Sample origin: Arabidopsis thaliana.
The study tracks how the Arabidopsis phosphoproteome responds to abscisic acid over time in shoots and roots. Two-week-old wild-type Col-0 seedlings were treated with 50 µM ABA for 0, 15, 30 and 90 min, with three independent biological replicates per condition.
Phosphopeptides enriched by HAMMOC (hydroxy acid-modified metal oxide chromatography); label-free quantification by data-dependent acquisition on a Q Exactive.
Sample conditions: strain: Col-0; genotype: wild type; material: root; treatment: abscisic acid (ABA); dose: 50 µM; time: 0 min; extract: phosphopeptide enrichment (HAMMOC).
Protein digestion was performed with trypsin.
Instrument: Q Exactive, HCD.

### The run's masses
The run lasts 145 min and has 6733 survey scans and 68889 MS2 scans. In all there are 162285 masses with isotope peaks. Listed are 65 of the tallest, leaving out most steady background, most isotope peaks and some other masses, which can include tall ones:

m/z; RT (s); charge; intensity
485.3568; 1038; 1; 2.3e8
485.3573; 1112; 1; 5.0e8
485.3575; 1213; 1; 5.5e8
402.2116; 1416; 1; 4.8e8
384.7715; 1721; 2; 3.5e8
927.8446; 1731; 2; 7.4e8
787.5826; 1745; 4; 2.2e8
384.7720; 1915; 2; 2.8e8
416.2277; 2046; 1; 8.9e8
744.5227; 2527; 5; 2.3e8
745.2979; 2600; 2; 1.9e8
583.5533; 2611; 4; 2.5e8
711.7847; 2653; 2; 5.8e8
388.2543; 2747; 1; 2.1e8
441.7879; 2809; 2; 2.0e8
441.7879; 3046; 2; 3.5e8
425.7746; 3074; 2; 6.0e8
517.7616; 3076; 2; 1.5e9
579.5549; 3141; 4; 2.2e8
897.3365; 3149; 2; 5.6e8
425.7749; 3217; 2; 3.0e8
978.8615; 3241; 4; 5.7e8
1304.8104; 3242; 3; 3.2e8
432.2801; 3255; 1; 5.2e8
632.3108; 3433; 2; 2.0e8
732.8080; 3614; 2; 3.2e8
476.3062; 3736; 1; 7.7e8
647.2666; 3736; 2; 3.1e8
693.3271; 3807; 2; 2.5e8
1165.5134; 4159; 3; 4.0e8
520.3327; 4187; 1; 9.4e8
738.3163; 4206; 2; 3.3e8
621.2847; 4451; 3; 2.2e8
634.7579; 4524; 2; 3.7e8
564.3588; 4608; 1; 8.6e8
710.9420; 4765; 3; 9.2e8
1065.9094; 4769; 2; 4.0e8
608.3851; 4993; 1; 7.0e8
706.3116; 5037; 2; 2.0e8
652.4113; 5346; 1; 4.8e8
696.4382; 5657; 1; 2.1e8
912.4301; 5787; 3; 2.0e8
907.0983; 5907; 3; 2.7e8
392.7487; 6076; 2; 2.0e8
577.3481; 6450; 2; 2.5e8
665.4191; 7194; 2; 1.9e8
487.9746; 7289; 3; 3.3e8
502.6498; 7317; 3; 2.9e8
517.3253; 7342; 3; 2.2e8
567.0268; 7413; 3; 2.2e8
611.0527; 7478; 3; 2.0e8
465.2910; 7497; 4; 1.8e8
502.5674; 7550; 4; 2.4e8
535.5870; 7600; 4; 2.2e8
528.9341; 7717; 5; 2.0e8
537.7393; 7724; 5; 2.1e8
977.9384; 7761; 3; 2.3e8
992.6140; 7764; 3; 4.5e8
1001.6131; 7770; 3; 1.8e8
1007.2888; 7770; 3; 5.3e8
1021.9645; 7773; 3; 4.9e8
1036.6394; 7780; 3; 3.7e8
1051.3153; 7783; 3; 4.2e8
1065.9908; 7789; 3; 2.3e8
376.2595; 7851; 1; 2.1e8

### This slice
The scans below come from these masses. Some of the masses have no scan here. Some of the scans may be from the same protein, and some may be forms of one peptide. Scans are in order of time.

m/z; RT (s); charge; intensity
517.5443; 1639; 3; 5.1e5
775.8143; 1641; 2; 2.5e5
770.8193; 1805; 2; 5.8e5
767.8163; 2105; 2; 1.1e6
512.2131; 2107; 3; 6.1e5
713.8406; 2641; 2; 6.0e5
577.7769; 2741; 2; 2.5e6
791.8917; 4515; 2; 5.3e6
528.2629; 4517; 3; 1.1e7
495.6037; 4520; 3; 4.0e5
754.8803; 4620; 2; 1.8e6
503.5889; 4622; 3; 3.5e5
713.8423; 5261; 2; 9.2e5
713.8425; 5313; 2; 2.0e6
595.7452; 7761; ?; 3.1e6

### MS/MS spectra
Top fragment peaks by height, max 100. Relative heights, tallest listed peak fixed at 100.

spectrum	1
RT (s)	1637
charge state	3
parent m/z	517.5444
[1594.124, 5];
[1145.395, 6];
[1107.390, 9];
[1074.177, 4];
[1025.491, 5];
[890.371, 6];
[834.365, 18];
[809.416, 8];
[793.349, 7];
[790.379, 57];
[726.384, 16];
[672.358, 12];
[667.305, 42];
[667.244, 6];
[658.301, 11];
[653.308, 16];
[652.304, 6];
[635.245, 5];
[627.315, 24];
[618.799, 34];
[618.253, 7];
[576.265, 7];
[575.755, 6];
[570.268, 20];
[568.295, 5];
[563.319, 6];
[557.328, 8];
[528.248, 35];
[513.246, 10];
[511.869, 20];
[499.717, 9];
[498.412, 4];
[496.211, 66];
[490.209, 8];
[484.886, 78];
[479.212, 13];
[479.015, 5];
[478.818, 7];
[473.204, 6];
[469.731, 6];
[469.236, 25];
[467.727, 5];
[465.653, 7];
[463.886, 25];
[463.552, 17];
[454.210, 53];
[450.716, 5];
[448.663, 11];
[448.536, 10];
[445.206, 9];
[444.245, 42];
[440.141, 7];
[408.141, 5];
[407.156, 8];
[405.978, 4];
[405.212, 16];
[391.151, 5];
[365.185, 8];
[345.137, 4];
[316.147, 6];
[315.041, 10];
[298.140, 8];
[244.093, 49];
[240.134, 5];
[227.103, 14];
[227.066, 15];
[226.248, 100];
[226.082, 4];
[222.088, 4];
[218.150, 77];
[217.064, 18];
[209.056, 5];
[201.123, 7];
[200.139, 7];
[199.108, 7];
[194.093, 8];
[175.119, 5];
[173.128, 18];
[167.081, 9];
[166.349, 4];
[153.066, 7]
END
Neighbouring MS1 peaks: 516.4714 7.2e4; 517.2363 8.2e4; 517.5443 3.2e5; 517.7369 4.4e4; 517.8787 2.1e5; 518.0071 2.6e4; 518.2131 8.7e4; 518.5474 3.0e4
Matched peaks:
* 218.150 = y2 +AK
* 444.245 = y4 +PE
* 557.328 = y5 +I
* 672.358 = y6 +D
* 809.416 = y7 +H
* 405.212 = y7(2+)
* 469.731 = y8(2+) +E
* 1025.491 = y9 +S
* 513.246 = y9(2+)
* 570.268 = y10(2+) +N
* 618.799 = y11(2+) +P
* 315.041 = b2 +M[+15.9949]S[+79.9663]
* 440.141 = b7(2+)
* 1107.390 = b9 +DI
* 667.244 = b11(2+) +PE
* 200.139 = y2-H2O
* 201.123 = y2-NH3
* 653.308 = y12-H3PO4(2+)
* 217.064 = b2-H3PO4
* 391.151 = b7-H3PO4(2+)
* 448.663 = b8-H3PO4(2+)
* 618.253 = b11-H3PO4(2+)
* 484.886 = prec-H3PO4(3+)
* 496.211 = prec-CH4SO(3+)
* 511.869 = prec-NH3(3+)
* 298.140 = internal-PEA
Candidates: {"M[+15.9949]S[+79.9663]PNSEHDIPEAK": "99%"}
Source protein: Protein kinase superfamily protein (At4g24100, A0A1P8B4A5)
Likely interfering peptide: DQYVYM[+15.9949]AK (2+), giving b2 244.093, y3 365.185, b3 407.156, y4 528.248, y5 627.315, y6 790.379

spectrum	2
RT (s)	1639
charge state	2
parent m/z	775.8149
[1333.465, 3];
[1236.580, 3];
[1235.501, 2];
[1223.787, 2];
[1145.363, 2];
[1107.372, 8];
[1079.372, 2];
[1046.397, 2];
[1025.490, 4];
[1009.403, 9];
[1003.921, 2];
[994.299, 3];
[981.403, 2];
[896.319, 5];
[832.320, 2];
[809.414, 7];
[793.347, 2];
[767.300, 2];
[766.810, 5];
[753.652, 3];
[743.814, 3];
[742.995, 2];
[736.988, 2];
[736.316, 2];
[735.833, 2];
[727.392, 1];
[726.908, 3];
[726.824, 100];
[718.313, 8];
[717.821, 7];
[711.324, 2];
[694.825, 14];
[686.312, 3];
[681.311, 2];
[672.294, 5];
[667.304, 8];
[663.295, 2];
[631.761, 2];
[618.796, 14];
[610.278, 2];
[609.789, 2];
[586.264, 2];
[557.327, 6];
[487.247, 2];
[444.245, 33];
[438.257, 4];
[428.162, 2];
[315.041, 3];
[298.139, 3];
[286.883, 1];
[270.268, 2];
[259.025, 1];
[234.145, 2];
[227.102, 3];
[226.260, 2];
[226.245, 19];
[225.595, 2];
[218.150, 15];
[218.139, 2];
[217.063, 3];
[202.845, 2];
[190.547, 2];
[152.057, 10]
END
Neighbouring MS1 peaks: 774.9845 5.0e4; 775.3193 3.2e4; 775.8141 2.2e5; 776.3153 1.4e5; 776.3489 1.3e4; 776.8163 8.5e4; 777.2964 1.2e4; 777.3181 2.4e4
The same neutral mass as scan 1, in a different charge state and at about the same time. Shared peaks include that scan's b2, b9, y2, y4, y5, y7, y9 and y11(2+).
Matched peaks:
* 218.150 = y2 +AK
* 444.245 = y4 +PE
* 557.327 = y5 +I
* 809.414 = y7 +HD
* 1025.490 = y9 +SE
* 1236.580 = y11 +PN
* 618.796 = y11(2+)
* 315.041 = b2 +M[+15.9949]S[+79.9663]
* 994.299 = b8
* 1107.372 = b9 +I
* 1333.465 = b11 +PE
* 609.789 = y11-H2O(2+)
* 610.278 = y11-NH3(2+)
* 217.063 = b2-H3PO4
* 428.162 = b4-H3PO4
* 896.319 = b8-H3PO4
* 1009.403 = b9-H3PO4
* 1235.501 = b11-H3PO4
* 726.824 = prec-H3PO4(2+)
* 743.814 = prec-CH4SO(2+)
* 766.810 = prec-H2O(2+)
* 767.300 = prec-NH3(2+)
* 227.102 = internal-PE
* 298.139 = internal-PEA
Candidates: {"M[+15.9949]S[+79.9663]PNSEHDIPEAK": "99%"}
Source protein: Protein kinase superfamily protein (At4g24100, A0A1P8B4A5)

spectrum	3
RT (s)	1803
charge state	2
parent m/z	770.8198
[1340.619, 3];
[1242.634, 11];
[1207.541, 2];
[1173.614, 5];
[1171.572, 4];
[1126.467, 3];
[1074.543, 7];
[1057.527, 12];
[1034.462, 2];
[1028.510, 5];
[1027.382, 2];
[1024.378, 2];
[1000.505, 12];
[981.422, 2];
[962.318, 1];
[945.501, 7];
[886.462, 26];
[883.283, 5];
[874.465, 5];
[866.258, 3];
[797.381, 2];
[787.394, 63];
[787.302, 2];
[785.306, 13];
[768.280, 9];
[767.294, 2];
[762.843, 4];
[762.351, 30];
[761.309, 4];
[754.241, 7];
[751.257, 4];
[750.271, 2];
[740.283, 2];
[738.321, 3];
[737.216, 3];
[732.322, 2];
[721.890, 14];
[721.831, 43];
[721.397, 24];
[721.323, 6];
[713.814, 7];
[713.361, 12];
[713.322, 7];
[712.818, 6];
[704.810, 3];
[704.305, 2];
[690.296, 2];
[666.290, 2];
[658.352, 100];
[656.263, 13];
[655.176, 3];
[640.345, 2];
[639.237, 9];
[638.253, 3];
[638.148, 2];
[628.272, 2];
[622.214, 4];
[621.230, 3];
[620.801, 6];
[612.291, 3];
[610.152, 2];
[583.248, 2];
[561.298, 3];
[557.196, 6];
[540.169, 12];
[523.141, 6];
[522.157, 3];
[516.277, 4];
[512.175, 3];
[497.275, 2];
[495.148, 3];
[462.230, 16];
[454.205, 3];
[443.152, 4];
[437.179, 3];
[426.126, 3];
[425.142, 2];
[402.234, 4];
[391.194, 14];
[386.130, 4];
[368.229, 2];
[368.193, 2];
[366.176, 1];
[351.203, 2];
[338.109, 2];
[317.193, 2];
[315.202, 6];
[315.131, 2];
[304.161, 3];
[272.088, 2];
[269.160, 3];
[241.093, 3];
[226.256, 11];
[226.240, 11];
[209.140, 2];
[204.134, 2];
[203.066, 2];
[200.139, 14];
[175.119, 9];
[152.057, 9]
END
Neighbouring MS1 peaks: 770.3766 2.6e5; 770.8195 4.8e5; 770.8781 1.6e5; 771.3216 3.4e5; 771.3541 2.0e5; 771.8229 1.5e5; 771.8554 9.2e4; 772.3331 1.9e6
Matched peaks:
* 175.119 = y1 +R
* 304.161 = y2 +E
* 391.194 = y3 +S
* 462.230 = y4 +A
* 561.298 = y5 +V
* 658.352 = y6 +P
* 787.394 = y7 +E
* 886.462 = y8 +V
* 1000.505 = y9 +N
* 1057.527 = y10 +G
* 1171.572 = y11 +N
* 203.066 = b2 +SD
* 655.176 = b6
* 754.241 = b7 +V
* 883.283 = b8 +E
* 640.345 = y6-H2O
* 620.801 = y12-H3PO4(2+)
* 272.088 = b3-H3PO4
* 386.130 = b4-H3PO4
* 443.152 = b5-H3PO4
* 557.196 = b6-H3PO4
* 638.148 = b6-NH3
* 656.263 = b7-H3PO4
* 737.216 = b7-NH3
* 785.306 = b8-H3PO4
* 866.258 = b8-NH3
* 962.318 = b9-H2O
* 981.422 = b10-H3PO4
* 721.831 = prec-H3PO4(2+)
Candidates: {"SDS[+79.9663]NGNVEPVASER": "90%", "S[+79.9663]DSNGNVEPVASER": "5%"}
Too few site-determining ions to place the modification firmly.
Source protein: Protein kinase superfamily protein (At4g24100, A0A1P8B4A5)

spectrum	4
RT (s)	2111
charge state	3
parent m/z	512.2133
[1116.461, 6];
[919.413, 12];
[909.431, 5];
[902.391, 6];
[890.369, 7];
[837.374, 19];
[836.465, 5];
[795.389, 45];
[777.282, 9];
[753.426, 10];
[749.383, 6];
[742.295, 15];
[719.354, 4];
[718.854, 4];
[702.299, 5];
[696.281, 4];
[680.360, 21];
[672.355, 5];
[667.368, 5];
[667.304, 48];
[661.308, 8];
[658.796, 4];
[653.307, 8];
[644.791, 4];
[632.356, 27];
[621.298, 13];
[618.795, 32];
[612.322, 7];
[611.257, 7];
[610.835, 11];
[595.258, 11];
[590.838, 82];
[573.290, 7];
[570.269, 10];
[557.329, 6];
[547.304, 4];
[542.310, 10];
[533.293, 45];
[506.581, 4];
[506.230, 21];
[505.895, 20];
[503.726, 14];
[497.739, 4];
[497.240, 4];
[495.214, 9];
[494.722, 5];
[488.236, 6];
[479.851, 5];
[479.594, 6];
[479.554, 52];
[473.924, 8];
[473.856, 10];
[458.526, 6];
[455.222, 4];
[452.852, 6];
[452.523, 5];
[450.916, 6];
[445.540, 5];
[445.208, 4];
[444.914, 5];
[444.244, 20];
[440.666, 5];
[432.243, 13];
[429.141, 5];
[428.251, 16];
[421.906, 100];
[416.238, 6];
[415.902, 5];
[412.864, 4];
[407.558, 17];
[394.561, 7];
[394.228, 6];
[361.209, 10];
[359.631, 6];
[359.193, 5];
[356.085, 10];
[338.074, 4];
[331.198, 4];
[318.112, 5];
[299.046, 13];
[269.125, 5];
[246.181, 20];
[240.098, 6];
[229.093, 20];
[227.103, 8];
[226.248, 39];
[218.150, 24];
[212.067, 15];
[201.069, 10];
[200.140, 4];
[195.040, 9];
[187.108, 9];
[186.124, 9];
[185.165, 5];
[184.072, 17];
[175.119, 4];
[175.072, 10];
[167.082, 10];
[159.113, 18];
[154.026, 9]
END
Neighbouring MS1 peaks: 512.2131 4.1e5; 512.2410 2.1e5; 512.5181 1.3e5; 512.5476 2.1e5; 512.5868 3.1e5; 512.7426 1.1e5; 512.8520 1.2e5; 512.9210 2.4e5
Relative to scan 1, this peptide measures about 15.99 Da lighter. Recurring here: scan 1's y2, y4, y5, y6, y10(2+) and y11(2+). Shifted by that mass: scan 1's b2 to 299.046.
Matched peaks:
* 218.150 = y2 +AK
* 444.244 = y4 +PE
* 557.329 = y5 +I
* 672.355 = y6 +D
* 570.269 = y10(2+)
* 618.795 = y11(2+) +P
* 412.864 = y11(3+)
* 702.299 = y12(2+) +S[+79.9663]
* 299.046 = b2 +MS[+79.9663]
* 200.140 = y2-H2O
* 653.307 = y12-H3PO4(2+)
* 201.069 = b2-H3PO4
* 440.666 = b8-H3PO4(2+)
* 479.554 = prec-H3PO4(3+)
Candidates: {"MS[+79.9663]PNSEHDIPEAK": "99%"}
Source protein: Protein kinase superfamily protein (At4g24100, A0A1P8B4A5)

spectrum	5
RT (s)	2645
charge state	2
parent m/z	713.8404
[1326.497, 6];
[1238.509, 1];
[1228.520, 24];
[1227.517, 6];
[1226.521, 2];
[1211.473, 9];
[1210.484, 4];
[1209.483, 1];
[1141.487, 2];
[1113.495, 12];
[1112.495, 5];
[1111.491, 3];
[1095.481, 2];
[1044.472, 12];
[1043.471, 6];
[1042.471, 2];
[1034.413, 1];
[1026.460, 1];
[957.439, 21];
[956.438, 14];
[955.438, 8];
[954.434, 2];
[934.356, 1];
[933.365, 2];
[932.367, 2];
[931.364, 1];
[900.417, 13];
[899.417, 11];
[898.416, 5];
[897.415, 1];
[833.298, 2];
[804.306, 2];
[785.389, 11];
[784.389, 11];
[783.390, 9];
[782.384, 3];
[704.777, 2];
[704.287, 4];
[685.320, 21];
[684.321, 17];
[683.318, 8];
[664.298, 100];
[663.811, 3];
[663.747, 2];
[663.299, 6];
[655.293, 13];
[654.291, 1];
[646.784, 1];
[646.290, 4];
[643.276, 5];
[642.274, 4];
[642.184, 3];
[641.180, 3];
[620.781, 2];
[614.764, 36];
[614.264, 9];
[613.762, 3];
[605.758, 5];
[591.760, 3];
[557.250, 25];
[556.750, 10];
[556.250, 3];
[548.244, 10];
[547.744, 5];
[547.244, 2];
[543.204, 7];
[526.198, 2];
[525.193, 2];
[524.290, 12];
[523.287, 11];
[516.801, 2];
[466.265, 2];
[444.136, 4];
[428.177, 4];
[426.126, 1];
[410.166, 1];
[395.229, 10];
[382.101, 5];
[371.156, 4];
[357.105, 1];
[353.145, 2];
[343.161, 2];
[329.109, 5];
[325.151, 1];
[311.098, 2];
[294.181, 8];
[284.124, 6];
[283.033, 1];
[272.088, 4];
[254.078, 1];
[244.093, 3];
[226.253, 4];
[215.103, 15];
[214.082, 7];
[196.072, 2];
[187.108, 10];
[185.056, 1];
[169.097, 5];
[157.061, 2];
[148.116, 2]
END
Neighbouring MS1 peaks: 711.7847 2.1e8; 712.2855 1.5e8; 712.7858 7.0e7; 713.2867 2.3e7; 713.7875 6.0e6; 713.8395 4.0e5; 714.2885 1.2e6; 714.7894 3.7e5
Matched peaks:
* 556.250 = y4
* 783.390 = y6 +LN
* 169.097 = b2 +AP
* 547.244 = b6
* 620.781 = y11-H2O(2+)
Candidates: {"APSFSGPLNLS[+79.9663]TR": "25%", "APSFSGPLNLST[+79.9663]R": "15%", "APSFS[+79.9663]GPLNLSTR": "5%", "other": "55%"}
Too few site-determining ions to place the modification firmly.
Source protein: Protein kinase superfamily protein (At4g24100, A0A1P8B4A5), if the peptide is right

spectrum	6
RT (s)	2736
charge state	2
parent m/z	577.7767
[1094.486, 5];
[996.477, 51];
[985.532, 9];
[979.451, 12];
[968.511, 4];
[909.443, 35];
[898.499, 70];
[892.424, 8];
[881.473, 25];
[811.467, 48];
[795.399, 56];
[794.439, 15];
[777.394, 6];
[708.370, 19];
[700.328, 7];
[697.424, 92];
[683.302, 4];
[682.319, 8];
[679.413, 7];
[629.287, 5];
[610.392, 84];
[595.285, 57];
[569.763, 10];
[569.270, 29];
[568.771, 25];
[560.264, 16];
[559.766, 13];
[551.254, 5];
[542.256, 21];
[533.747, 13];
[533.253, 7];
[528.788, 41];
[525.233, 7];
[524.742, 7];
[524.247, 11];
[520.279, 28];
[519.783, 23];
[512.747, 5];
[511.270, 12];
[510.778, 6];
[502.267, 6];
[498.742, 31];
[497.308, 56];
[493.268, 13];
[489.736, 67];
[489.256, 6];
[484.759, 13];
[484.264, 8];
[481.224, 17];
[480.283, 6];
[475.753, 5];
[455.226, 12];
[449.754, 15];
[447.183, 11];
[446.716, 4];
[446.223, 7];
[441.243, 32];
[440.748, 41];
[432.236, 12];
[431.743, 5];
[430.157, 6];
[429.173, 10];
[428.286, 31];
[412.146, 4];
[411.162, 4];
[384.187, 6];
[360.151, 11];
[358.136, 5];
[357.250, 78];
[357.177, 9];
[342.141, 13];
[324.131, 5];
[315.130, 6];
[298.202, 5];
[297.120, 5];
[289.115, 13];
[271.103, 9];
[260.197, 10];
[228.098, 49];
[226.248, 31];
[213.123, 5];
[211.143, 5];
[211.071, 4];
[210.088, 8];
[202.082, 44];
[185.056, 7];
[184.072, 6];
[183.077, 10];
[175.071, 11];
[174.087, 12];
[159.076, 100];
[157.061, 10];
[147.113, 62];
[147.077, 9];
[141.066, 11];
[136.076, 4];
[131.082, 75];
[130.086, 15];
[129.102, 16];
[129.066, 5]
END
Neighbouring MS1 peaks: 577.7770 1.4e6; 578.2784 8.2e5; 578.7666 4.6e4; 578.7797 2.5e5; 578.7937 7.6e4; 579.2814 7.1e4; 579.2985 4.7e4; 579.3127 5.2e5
Matched peaks:
* 147.113 = y1 +K
* 260.197 = y2 +I
* 357.250 = y3 +P
* 428.286 = y4 +A
* 595.285 = y5 +S[+79.9663]
* 708.370 = y6 +L
* 795.399 = y7 +S
* 909.443 = y8 +N
* 455.226 = y8(2+)
* 996.477 = y9 +S
* 498.742 = y9(2+)
* 542.256 = y10(2+) +S
* 159.076 = b2 +AS
* 360.151 = b4 +SN
* 447.183 = b5 +S
* 560.264 = b6 +L
* 129.102 = y1-H2O
* 130.086 = y1-NH3
* 497.308 = y5-H3PO4
* 610.392 = y6-H3PO4
* 697.424 = y7-H3PO4
* 777.394 = y7-H2O
* 811.467 = y8-H3PO4
* 892.424 = y8-NH3
* 446.223 = y8-H2O(2+)
* 446.716 = y8-NH3(2+)
* 898.499 = y9-H3PO4
* 979.451 = y9-NH3
* 449.754 = y9-H3PO4(2+)
* 489.736 = y9-H2O(2+)
* 985.532 = y10-H3PO4
* 493.268 = y10-H3PO4(2+)
* 533.253 = y10-H2O(2+)
* 533.747 = y10-NH3(2+)
* 141.066 = b2-H2O
* 228.098 = b3-H2O
* 342.141 = b4-H2O
* 429.173 = b5-H2O
* 430.157 = b5-NH3
* 629.287 = b7-H3PO4
* 700.328 = b8-H3PO4
* 131.082 = a2
* 528.788 = prec-H3PO4(2+)
* 568.771 = prec-H2O(2+)
* 147.077 = internal-SS-CO
* 157.061 = internal-SS-H2O
* 174.087 = internal-SN-CO
* 175.071 = internal-SS
* 184.072 = internal-SN-H2O
* 202.082 = internal-SN
* 211.143 = internal-PI
* 271.103 = internal-SSN-H2O
* 289.115 = internal-SSN
* 569.270 = prec-H2O(2+) iso1
Candidates: {"ASSNSLS[+79.9663]APIK": "99%"}
Source protein: Protein kinase superfamily protein (At4g24100, A0A1P8B4A5)

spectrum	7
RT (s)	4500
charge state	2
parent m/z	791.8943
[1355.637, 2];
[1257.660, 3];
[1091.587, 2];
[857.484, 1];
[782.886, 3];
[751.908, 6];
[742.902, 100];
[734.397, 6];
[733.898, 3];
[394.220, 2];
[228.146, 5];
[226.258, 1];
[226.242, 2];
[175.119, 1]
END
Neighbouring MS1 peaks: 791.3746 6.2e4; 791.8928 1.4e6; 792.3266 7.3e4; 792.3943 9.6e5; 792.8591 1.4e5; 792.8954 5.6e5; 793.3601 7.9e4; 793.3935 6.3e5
Matched peaks:
* 175.119 = y1 +R
* 857.484 = y8
* 1091.587 = y10 +FS
* 1355.637 = y12 +PS[+79.9663]
* 228.146 = b2 +RA
* 1257.660 = y12-H3PO4
* 394.220 = b4-H3PO4
* 742.902 = prec-H3PO4(2+)
* 782.886 = prec-H2O(2+)
Candidates: {"RAPS[+79.9663]FSGPLNLSTR": "90%"}
Source protein: Protein kinase superfamily protein (At4g24100, A0A1P8B4A5)

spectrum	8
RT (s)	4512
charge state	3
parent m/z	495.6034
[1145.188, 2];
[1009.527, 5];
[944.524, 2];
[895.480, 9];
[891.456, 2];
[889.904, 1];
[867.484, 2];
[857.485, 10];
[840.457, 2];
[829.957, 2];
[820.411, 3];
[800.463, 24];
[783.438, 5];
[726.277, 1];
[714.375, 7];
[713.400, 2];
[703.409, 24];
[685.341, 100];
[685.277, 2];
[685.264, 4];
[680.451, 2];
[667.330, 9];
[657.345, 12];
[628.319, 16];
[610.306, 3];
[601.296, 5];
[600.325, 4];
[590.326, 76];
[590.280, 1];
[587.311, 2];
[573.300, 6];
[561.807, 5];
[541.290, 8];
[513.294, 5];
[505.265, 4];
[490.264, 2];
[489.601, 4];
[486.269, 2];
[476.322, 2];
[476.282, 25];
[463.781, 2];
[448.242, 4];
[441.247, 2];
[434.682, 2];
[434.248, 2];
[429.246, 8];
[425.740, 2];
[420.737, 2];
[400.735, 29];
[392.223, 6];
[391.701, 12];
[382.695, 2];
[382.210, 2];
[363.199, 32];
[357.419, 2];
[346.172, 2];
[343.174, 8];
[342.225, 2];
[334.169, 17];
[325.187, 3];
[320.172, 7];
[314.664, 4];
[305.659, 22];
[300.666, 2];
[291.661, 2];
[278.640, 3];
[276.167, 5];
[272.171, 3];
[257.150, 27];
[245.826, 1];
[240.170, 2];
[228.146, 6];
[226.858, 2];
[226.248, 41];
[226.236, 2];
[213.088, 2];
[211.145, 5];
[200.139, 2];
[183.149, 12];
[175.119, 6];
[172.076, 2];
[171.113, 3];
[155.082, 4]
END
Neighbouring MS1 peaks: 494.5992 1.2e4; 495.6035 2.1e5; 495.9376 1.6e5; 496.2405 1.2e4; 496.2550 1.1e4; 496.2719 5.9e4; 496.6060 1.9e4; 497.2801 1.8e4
Relative to scan 7, this peptide measures about 97.99 Da lighter. The peaks in common include that scan's b2, y1 and y8.
Matched peaks:
* 175.119 = y1 +R
* 276.167 = y2 +T
* 363.199 = y3 +S
* 476.282 = y4 +L
* 590.326 = y5 +N
* 703.409 = y6 +L
* 800.463 = y7 +P
* 400.735 = y7(2+)
* 857.485 = y8 +G
* 429.246 = y8(2+)
* 944.524 = y9 +S
* 228.146 = b2 +RA
* 541.290 = b5 +PS[-18.0106]F
* 628.319 = b6 +S
* 314.664 = b6(2+)
* 685.341 = b7 +G
* 343.174 = b7(2+)
* 391.701 = b8(2+) +P
* 895.480 = b9 +L
* 448.242 = b9(2+)
* 1009.527 = b10 +N
* 505.265 = b10(2+)
* 561.807 = b11(2+) +L
* 346.172 = y3-NH3
* 573.300 = y5-NH3
* 783.438 = y7-NH3
* 392.223 = y7-NH3(2+)
* 840.457 = y8-NH3
* 420.737 = y8-NH3(2+)
* 610.306 = b6-H2O
* 305.659 = b6-H2O(2+)
* 667.330 = b7-H2O
* 334.169 = b7-H2O(2+)
* 382.695 = b8-H2O(2+)
* 513.294 = a5
* 600.325 = a6
* 657.345 = a7
* 867.484 = a9
* 489.601 = prec-H2O(3+)
* 155.082 = internal-GP
* 183.149 = internal-PL-CO
* 211.145 = internal-PL
* 325.187 = internal-PLN
* 382.210 = internal-GPLN
Candidates: {"RAPS[-18.0106]FSGPLNLSTR": "80%", "RAPSFS[-18.0106]GPLNLSTR": "5%", "other": "15%"}
Too few site-determining ions to place the modification firmly.
Source protein: Protein kinase superfamily protein (At4g24100, A0A1P8B4A5)

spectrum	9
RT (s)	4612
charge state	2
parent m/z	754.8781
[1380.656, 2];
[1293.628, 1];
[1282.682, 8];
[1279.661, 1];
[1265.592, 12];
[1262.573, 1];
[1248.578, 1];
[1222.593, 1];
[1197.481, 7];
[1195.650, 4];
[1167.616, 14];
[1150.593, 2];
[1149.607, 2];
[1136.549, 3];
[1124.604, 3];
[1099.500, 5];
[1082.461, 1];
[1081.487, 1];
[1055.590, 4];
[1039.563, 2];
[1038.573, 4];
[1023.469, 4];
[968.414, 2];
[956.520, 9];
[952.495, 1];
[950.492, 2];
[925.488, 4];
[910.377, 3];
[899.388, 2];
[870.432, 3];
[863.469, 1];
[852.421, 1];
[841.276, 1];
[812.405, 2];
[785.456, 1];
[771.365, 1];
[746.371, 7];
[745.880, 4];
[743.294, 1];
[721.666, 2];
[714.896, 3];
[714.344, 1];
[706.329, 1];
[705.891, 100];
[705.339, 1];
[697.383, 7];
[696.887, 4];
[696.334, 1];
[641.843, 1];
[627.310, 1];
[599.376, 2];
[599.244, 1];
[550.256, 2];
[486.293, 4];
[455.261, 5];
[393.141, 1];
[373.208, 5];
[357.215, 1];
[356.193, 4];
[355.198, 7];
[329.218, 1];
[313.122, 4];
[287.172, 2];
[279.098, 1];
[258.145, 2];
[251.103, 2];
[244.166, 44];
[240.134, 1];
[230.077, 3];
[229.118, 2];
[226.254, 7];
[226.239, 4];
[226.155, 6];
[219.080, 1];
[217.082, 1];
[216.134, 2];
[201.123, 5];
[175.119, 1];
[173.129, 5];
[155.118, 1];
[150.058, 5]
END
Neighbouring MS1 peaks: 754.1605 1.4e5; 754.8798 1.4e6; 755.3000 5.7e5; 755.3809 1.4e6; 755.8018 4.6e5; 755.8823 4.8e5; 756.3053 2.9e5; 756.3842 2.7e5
Matched peaks:
* 244.166 = y2 +PK
* 373.208 = y3 +E
* 486.293 = y4 +L
* 599.376 = y5 +I
* 785.456 = y6 +W
* 956.520 = y8 +GN
* 1055.590 = y9 +V
* 1222.593 = y10 +S[+79.9663]
* 1293.628 = y11 +A
* 1380.656 = y12 +S
* 216.134 = b2 +KS
* 287.172 = b3 +A
* 910.377 = b8
* 1023.469 = b9 +I
* 1136.549 = b10 +L
* 1265.592 = b11 +E
* 226.155 = y2-H2O
* 355.198 = y3-H2O
* 1124.604 = y10-H3PO4
* 1195.650 = y11-H3PO4
* 1282.682 = y12-H3PO4
* 641.843 = y12-H3PO4(2+)
* 356.193 = b4-H3PO4
* 455.261 = b5-H3PO4
* 812.405 = b8-H3PO4
* 925.488 = b9-H3PO4
* 1038.573 = b10-H3PO4
* 1167.616 = b11-H3PO4
* 705.891 = prec-H3PO4(2+)
* 745.880 = prec-H2O(2+)
* 746.371 = prec-NH3(2+)
Candidates: {"KSAS[+79.9663]VGNWILEPK": "99%"}
Source protein: Protein kinase superfamily protein (At4g24100, A0A1P8B4A5)

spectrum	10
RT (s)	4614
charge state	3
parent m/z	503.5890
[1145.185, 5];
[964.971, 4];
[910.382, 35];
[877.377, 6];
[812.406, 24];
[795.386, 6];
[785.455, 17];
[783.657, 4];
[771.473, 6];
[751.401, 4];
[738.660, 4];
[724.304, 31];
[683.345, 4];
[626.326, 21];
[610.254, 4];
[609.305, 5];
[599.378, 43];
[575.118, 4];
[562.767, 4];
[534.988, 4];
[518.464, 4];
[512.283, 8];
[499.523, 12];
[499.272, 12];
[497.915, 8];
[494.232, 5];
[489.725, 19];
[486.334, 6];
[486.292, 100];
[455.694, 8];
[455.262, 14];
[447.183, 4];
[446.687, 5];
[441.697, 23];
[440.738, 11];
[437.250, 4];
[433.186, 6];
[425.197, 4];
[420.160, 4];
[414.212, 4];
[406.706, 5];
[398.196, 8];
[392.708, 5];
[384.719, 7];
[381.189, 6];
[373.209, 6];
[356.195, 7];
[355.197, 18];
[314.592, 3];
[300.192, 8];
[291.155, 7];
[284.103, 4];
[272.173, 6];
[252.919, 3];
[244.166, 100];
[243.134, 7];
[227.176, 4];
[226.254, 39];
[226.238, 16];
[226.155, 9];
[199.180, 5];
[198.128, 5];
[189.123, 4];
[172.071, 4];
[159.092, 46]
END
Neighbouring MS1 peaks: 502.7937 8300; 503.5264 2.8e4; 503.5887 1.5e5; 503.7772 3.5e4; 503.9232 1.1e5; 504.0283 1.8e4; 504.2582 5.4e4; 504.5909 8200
Same neutral mass as scan 9, at another charge and at about the same time. Shared peaks include scan 9's b8, y2, y3, y4, y5 and y6.
Matched peaks:
* 244.166 = y2 +PK
* 373.209 = y3 +E
* 486.292 = y4 +L
* 599.378 = y5 +I
* 300.192 = y5(2+)
* 785.455 = y6 +W
* 610.254 = b6
* 724.304 = b7 +N
* 910.382 = b8 +W
* 455.694 = b8(2+)
* 226.155 = y2-H2O
* 355.197 = y3-H2O
* 384.719 = y6-NH3(2+)
* 356.195 = b4-H3PO4
* 455.262 = b5-H3PO4
* 512.283 = b6-H3PO4
* 626.326 = b7-H3PO4
* 812.406 = b8-H3PO4
* 406.706 = b8-H3PO4(2+)
* 446.687 = b8-H2O(2+)
* 447.183 = b8-NH3(2+)
* 497.915 = prec-NH3(3+)
* 172.071 = internal-GN
* 199.180 = internal-IL-CO
* 227.176 = internal-IL
* 243.134 = internal-LE
* 414.212 = internal-NWI
* 159.092 = imm(W)
Candidates: {"KSAS[+79.9663]VGNWILEPK": "70%", "KS[+79.9663]ASVGNWILEPK": "30%"}
Too few site-determining ions to place the modification firmly.
Source protein: Protein kinase superfamily protein (At4g24100, A0A1P8B4A5)

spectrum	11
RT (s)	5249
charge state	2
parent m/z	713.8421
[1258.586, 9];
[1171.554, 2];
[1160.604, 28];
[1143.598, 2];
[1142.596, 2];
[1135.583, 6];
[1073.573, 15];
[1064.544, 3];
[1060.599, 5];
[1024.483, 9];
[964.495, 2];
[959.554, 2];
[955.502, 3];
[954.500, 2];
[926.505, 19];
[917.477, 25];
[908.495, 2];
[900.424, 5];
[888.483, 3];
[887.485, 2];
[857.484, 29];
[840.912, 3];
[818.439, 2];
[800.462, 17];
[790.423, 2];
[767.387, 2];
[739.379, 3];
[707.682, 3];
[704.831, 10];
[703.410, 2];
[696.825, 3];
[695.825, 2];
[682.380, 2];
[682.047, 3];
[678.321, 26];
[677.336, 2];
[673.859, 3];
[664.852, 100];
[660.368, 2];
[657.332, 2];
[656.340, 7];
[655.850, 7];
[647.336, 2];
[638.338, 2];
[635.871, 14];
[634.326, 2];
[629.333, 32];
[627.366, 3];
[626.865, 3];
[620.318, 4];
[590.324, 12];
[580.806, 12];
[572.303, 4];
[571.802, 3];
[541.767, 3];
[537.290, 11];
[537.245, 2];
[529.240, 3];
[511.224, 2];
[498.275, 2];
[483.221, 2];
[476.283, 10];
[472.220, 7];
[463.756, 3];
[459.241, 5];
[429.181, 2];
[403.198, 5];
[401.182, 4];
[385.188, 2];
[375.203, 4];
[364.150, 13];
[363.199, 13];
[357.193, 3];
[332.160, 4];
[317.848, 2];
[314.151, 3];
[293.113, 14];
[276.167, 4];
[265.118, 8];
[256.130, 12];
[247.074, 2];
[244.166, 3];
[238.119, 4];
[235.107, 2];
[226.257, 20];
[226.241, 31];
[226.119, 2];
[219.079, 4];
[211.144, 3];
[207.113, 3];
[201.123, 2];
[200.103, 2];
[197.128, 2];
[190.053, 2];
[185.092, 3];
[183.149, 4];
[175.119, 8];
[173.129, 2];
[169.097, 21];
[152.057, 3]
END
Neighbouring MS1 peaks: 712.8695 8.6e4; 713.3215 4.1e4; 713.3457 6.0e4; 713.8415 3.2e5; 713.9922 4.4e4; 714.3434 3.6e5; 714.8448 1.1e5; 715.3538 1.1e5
Matched peaks:
* 175.119 = y1 +R
* 276.167 = y2 +T
* 363.199 = y3 +S
* 476.283 = y4 +L
* 590.324 = y5 +N
* 703.410 = y6 +L
* 800.462 = y7 +P
* 857.484 = y8 +G
* 1024.483 = y9 +S[+79.9663]
* 1171.554 = y10 +F
* 1258.586 = y11 +S
* 678.321 = y12(2+) +P
* 169.097 = b2 +AP
* 256.130 = b3 +S
* 403.198 = b4 +F
* 926.505 = y9-H3PO4
* 463.756 = y9-H3PO4(2+)
* 1073.573 = y10-H3PO4
* 537.290 = y10-H3PO4(2+)
* 1160.604 = y11-H3PO4
* 580.806 = y11-H3PO4(2+)
* 629.333 = y12-H3PO4(2+)
* 238.119 = b3-H2O
* 385.188 = b4-H2O
* 472.220 = b5-H3PO4
* 529.240 = b6-H3PO4
* 739.379 = b8-H3PO4
* 375.203 = a4
* 664.852 = prec-H3PO4(2+)
* 704.831 = prec-H2O(2+)
* 173.129 = internal-LS-CO
* 183.149 = internal-PL-CO
* 185.092 = internal-PS
* 201.123 = internal-LS
* 207.113 = internal-SF-CO
* 211.144 = internal-PL
* 235.107 = internal-SF
* 314.151 = internal-PSF-H2O
* 332.160 = internal-PSF
Candidates: {"APSFS[+79.9663]GPLNLSTR": "99%"}
Source protein: Protein kinase superfamily protein (At4g24100, A0A1P8B4A5)

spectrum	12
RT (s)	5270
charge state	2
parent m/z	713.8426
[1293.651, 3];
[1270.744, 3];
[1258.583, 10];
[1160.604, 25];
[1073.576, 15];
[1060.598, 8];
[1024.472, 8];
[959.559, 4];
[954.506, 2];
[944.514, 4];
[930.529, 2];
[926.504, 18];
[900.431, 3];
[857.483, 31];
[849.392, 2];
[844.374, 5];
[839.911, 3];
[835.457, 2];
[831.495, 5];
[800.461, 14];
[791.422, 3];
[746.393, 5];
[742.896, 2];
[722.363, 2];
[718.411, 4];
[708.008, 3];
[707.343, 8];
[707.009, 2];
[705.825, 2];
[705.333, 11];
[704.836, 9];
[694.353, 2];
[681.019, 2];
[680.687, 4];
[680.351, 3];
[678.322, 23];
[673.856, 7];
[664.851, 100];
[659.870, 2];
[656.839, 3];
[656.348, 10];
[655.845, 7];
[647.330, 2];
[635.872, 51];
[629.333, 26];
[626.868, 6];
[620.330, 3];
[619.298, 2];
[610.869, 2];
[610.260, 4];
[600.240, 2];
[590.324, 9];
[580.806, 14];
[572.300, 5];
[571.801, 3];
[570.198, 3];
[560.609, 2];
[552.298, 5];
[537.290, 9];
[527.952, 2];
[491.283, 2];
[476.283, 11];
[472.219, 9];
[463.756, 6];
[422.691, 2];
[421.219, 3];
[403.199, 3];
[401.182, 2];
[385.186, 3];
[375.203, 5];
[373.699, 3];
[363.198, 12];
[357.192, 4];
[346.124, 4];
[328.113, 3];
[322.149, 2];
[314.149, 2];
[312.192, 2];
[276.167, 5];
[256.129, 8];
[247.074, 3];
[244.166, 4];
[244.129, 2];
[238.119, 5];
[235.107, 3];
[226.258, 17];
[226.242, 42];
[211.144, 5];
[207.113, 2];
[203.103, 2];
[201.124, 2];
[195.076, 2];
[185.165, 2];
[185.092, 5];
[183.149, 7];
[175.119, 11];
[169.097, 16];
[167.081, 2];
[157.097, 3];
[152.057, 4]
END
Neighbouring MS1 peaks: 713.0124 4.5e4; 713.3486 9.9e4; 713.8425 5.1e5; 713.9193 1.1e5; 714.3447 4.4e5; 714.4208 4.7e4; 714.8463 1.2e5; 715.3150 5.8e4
The same precursor as scan 11 and at about the same time. The peaks in common include that scan's y2, y3, y4, y5, y7, y8, y11 and y12(2+).
Matched peaks:
* 175.119 = y1 +R
* 276.167 = y2 +T
* 363.198 = y3 +S
* 476.283 = y4 +L
* 590.324 = y5 +N
* 800.461 = y7 +PL
* 857.483 = y8 +G
* 1258.583 = y11 +SFS[+79.9663]
* 678.322 = y12(2+) +P
* 169.097 = b2 +AP
* 256.129 = b3 +S
* 403.199 = b4 +F
* 570.198 = b5 +S[+79.9663]
* 926.504 = y9-H3PO4
* 463.756 = y9-H3PO4(2+)
* 1073.576 = y10-H3PO4
* 537.290 = y10-H3PO4(2+)
* 1160.604 = y11-H3PO4
* 580.806 = y11-H3PO4(2+)
* 629.333 = y12-H3PO4(2+)
* 238.119 = b3-H2O
* 385.186 = b4-H2O
* 472.219 = b5-H3PO4
* 375.203 = a4
* 664.851 = prec-H3PO4(2+)
* 704.836 = prec-H2O(2+)
* 705.333 = prec-NH3(2+)
* 157.097 = internal-PS-CO
* 167.081 = internal-PS-H2O
* 183.149 = internal-PL-CO
* 185.092 = internal-PS
* 201.124 = internal-LS
* 207.113 = internal-SF-CO
* 211.144 = internal-PL
* 235.107 = internal-SF
Candidates: {"APSFS[+79.9663]GPLNLSTR": "99%"}
Source protein: Protein kinase superfamily protein (At4g24100, A0A1P8B4A5)

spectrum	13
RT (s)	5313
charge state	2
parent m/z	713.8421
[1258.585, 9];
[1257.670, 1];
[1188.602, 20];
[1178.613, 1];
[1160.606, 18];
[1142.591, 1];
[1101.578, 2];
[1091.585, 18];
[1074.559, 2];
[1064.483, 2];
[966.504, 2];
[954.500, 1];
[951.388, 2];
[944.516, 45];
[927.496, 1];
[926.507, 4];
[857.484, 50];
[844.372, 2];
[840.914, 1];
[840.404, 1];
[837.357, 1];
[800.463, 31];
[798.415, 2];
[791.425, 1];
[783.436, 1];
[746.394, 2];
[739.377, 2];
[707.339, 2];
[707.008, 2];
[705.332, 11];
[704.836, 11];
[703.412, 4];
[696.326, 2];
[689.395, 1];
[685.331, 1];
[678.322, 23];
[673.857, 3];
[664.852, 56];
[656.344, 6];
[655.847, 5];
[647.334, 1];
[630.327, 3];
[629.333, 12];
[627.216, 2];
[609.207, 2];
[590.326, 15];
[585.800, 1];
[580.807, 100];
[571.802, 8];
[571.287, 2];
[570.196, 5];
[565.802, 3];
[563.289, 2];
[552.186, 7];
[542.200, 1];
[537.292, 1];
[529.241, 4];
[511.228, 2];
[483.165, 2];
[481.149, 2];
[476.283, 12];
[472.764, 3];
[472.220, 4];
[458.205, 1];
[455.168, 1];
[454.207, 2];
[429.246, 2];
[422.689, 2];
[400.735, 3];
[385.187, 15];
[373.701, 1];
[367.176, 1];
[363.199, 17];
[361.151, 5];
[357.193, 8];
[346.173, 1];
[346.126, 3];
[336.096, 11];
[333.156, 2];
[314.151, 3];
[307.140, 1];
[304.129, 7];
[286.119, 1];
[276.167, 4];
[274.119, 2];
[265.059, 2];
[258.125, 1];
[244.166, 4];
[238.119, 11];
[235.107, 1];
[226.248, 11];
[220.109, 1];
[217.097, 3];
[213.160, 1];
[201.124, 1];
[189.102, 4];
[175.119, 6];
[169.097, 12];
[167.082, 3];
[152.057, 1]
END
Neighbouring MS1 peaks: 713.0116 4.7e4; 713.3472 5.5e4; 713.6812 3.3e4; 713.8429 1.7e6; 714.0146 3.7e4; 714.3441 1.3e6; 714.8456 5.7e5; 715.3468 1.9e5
Same precursor as scan 11. A modification may sit on another residue here, which would move the fragments between the two sites. Recurring here: scan 11's y3, y4, y5, y6, y7, y8, y11 and y12(2+).
Matched peaks:
* 175.119 = y1 +R
* 276.167 = y2 +T
* 363.199 = y3 +S
* 476.283 = y4 +L
* 590.326 = y5 +N
* 703.412 = y6 +L
* 800.463 = y7 +P
* 400.735 = y7(2+)
* 857.484 = y8 +G
* 429.246 = y8(2+)
* 944.516 = y9 +S
* 472.764 = y9(2+)
* 1091.585 = y10 +F
* 1258.585 = y11 +S[+79.9663]
* 678.322 = y12(2+) +P
* 169.097 = b2 +AP
* 336.096 = b3 +S[+79.9663]
* 483.165 = b4 +F
* 570.196 = b5 +S
* 627.216 = b6 +G
* 837.357 = b8 +PL
* 1064.483 = b10 +NL
* 346.173 = y3-NH3
* 783.436 = y7-NH3
* 926.507 = y9-H2O
* 927.496 = y9-NH3
* 1074.559 = y10-NH3
* 537.292 = y10-H2O(2+)
* 1160.606 = y11-H3PO4
* 580.807 = y11-H3PO4(2+)
* 1257.670 = y12-H3PO4
* 629.333 = y12-H3PO4(2+)
* 238.119 = b3-H3PO4
* 385.187 = b4-H3PO4
* 472.220 = b5-H3PO4
* 552.186 = b5-H2O
* 529.241 = b6-H3PO4
* 609.207 = b6-H2O
* 739.377 = b8-H3PO4
* 966.504 = b10-H3PO4
* 455.168 = a4
* 542.200 = a5
* 664.852 = prec-H3PO4(2+)
* 704.836 = prec-H2O(2+)
* 705.332 = prec-NH3(2+)
* 201.124 = internal-LS
* 217.097 = internal-FS-H2O
* 235.107 = internal-FS
* 265.059 = internal-PS[+79.9663]
Candidates: {"APS[+79.9663]FSGPLNLSTR": "99%"}
Source protein: Protein kinase superfamily protein (At4g24100, A0A1P8B4A5)

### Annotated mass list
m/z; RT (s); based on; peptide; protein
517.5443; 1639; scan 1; M[+15.9949]S[+79.9663]PNSEHDIPEAK; Protein kinase superfamily protein (A0A1P8B4A5)
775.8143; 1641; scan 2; M[+15.9949]S[+79.9663]PNSEHDIPEAK; Protein kinase superfamily protein (A0A1P8B4A5)
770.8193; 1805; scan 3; SDS[+79.9663]NGNVEPVASER (site uncertain); Protein kinase superfamily protein (A0A1P8B4A5)
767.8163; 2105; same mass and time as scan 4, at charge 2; MS[+79.9663]PNSEHDIPEAK; Protein kinase superfamily protein (A0A1P8B4A5)
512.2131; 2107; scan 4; MS[+79.9663]PNSEHDIPEAK; Protein kinase superfamily protein (A0A1P8B4A5)
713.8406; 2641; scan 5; APSFSGPLNLS[+79.9663]TR (only a guess); Protein kinase superfamily protein (A0A1P8B4A5), if the peptide is right
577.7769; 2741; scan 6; ASSNSLS[+79.9663]APIK; Protein kinase superfamily protein (A0A1P8B4A5)
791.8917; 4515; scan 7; RAPS[+79.9663]FSGPLNLSTR; Protein kinase superfamily protein (A0A1P8B4A5)
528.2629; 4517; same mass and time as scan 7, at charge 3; RAPS[+79.9663]FSGPLNLSTR; Protein kinase superfamily protein (A0A1P8B4A5)
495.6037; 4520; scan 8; RAPS[-18.0106]FSGPLNLSTR (site uncertain); Protein kinase superfamily protein (A0A1P8B4A5)
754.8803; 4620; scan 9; KSAS[+79.9663]VGNWILEPK; Protein kinase superfamily protein (A0A1P8B4A5)
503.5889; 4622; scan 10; KSAS[+79.9663]VGNWILEPK (site uncertain); Protein kinase superfamily protein (A0A1P8B4A5)
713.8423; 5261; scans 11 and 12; APSFS[+79.9663]GPLNLSTR; Protein kinase superfamily protein (A0A1P8B4A5)
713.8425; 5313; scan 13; APS[+79.9663]FSGPLNLSTR; Protein kinase superfamily protein (A0A1P8B4A5)
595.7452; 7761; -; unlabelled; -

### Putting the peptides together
- Scans 1, 2, 3, 4, 6, 7, 8, 9, 10, 11, 12 and 13: 6 peptides of Protein kinase superfamily protein (At4g24100, A0A1P8B4A5). These scans cover residues 455-467, 512-536, 589-601 and 668-681 of its 725 residues. Scan 5 may belong here too.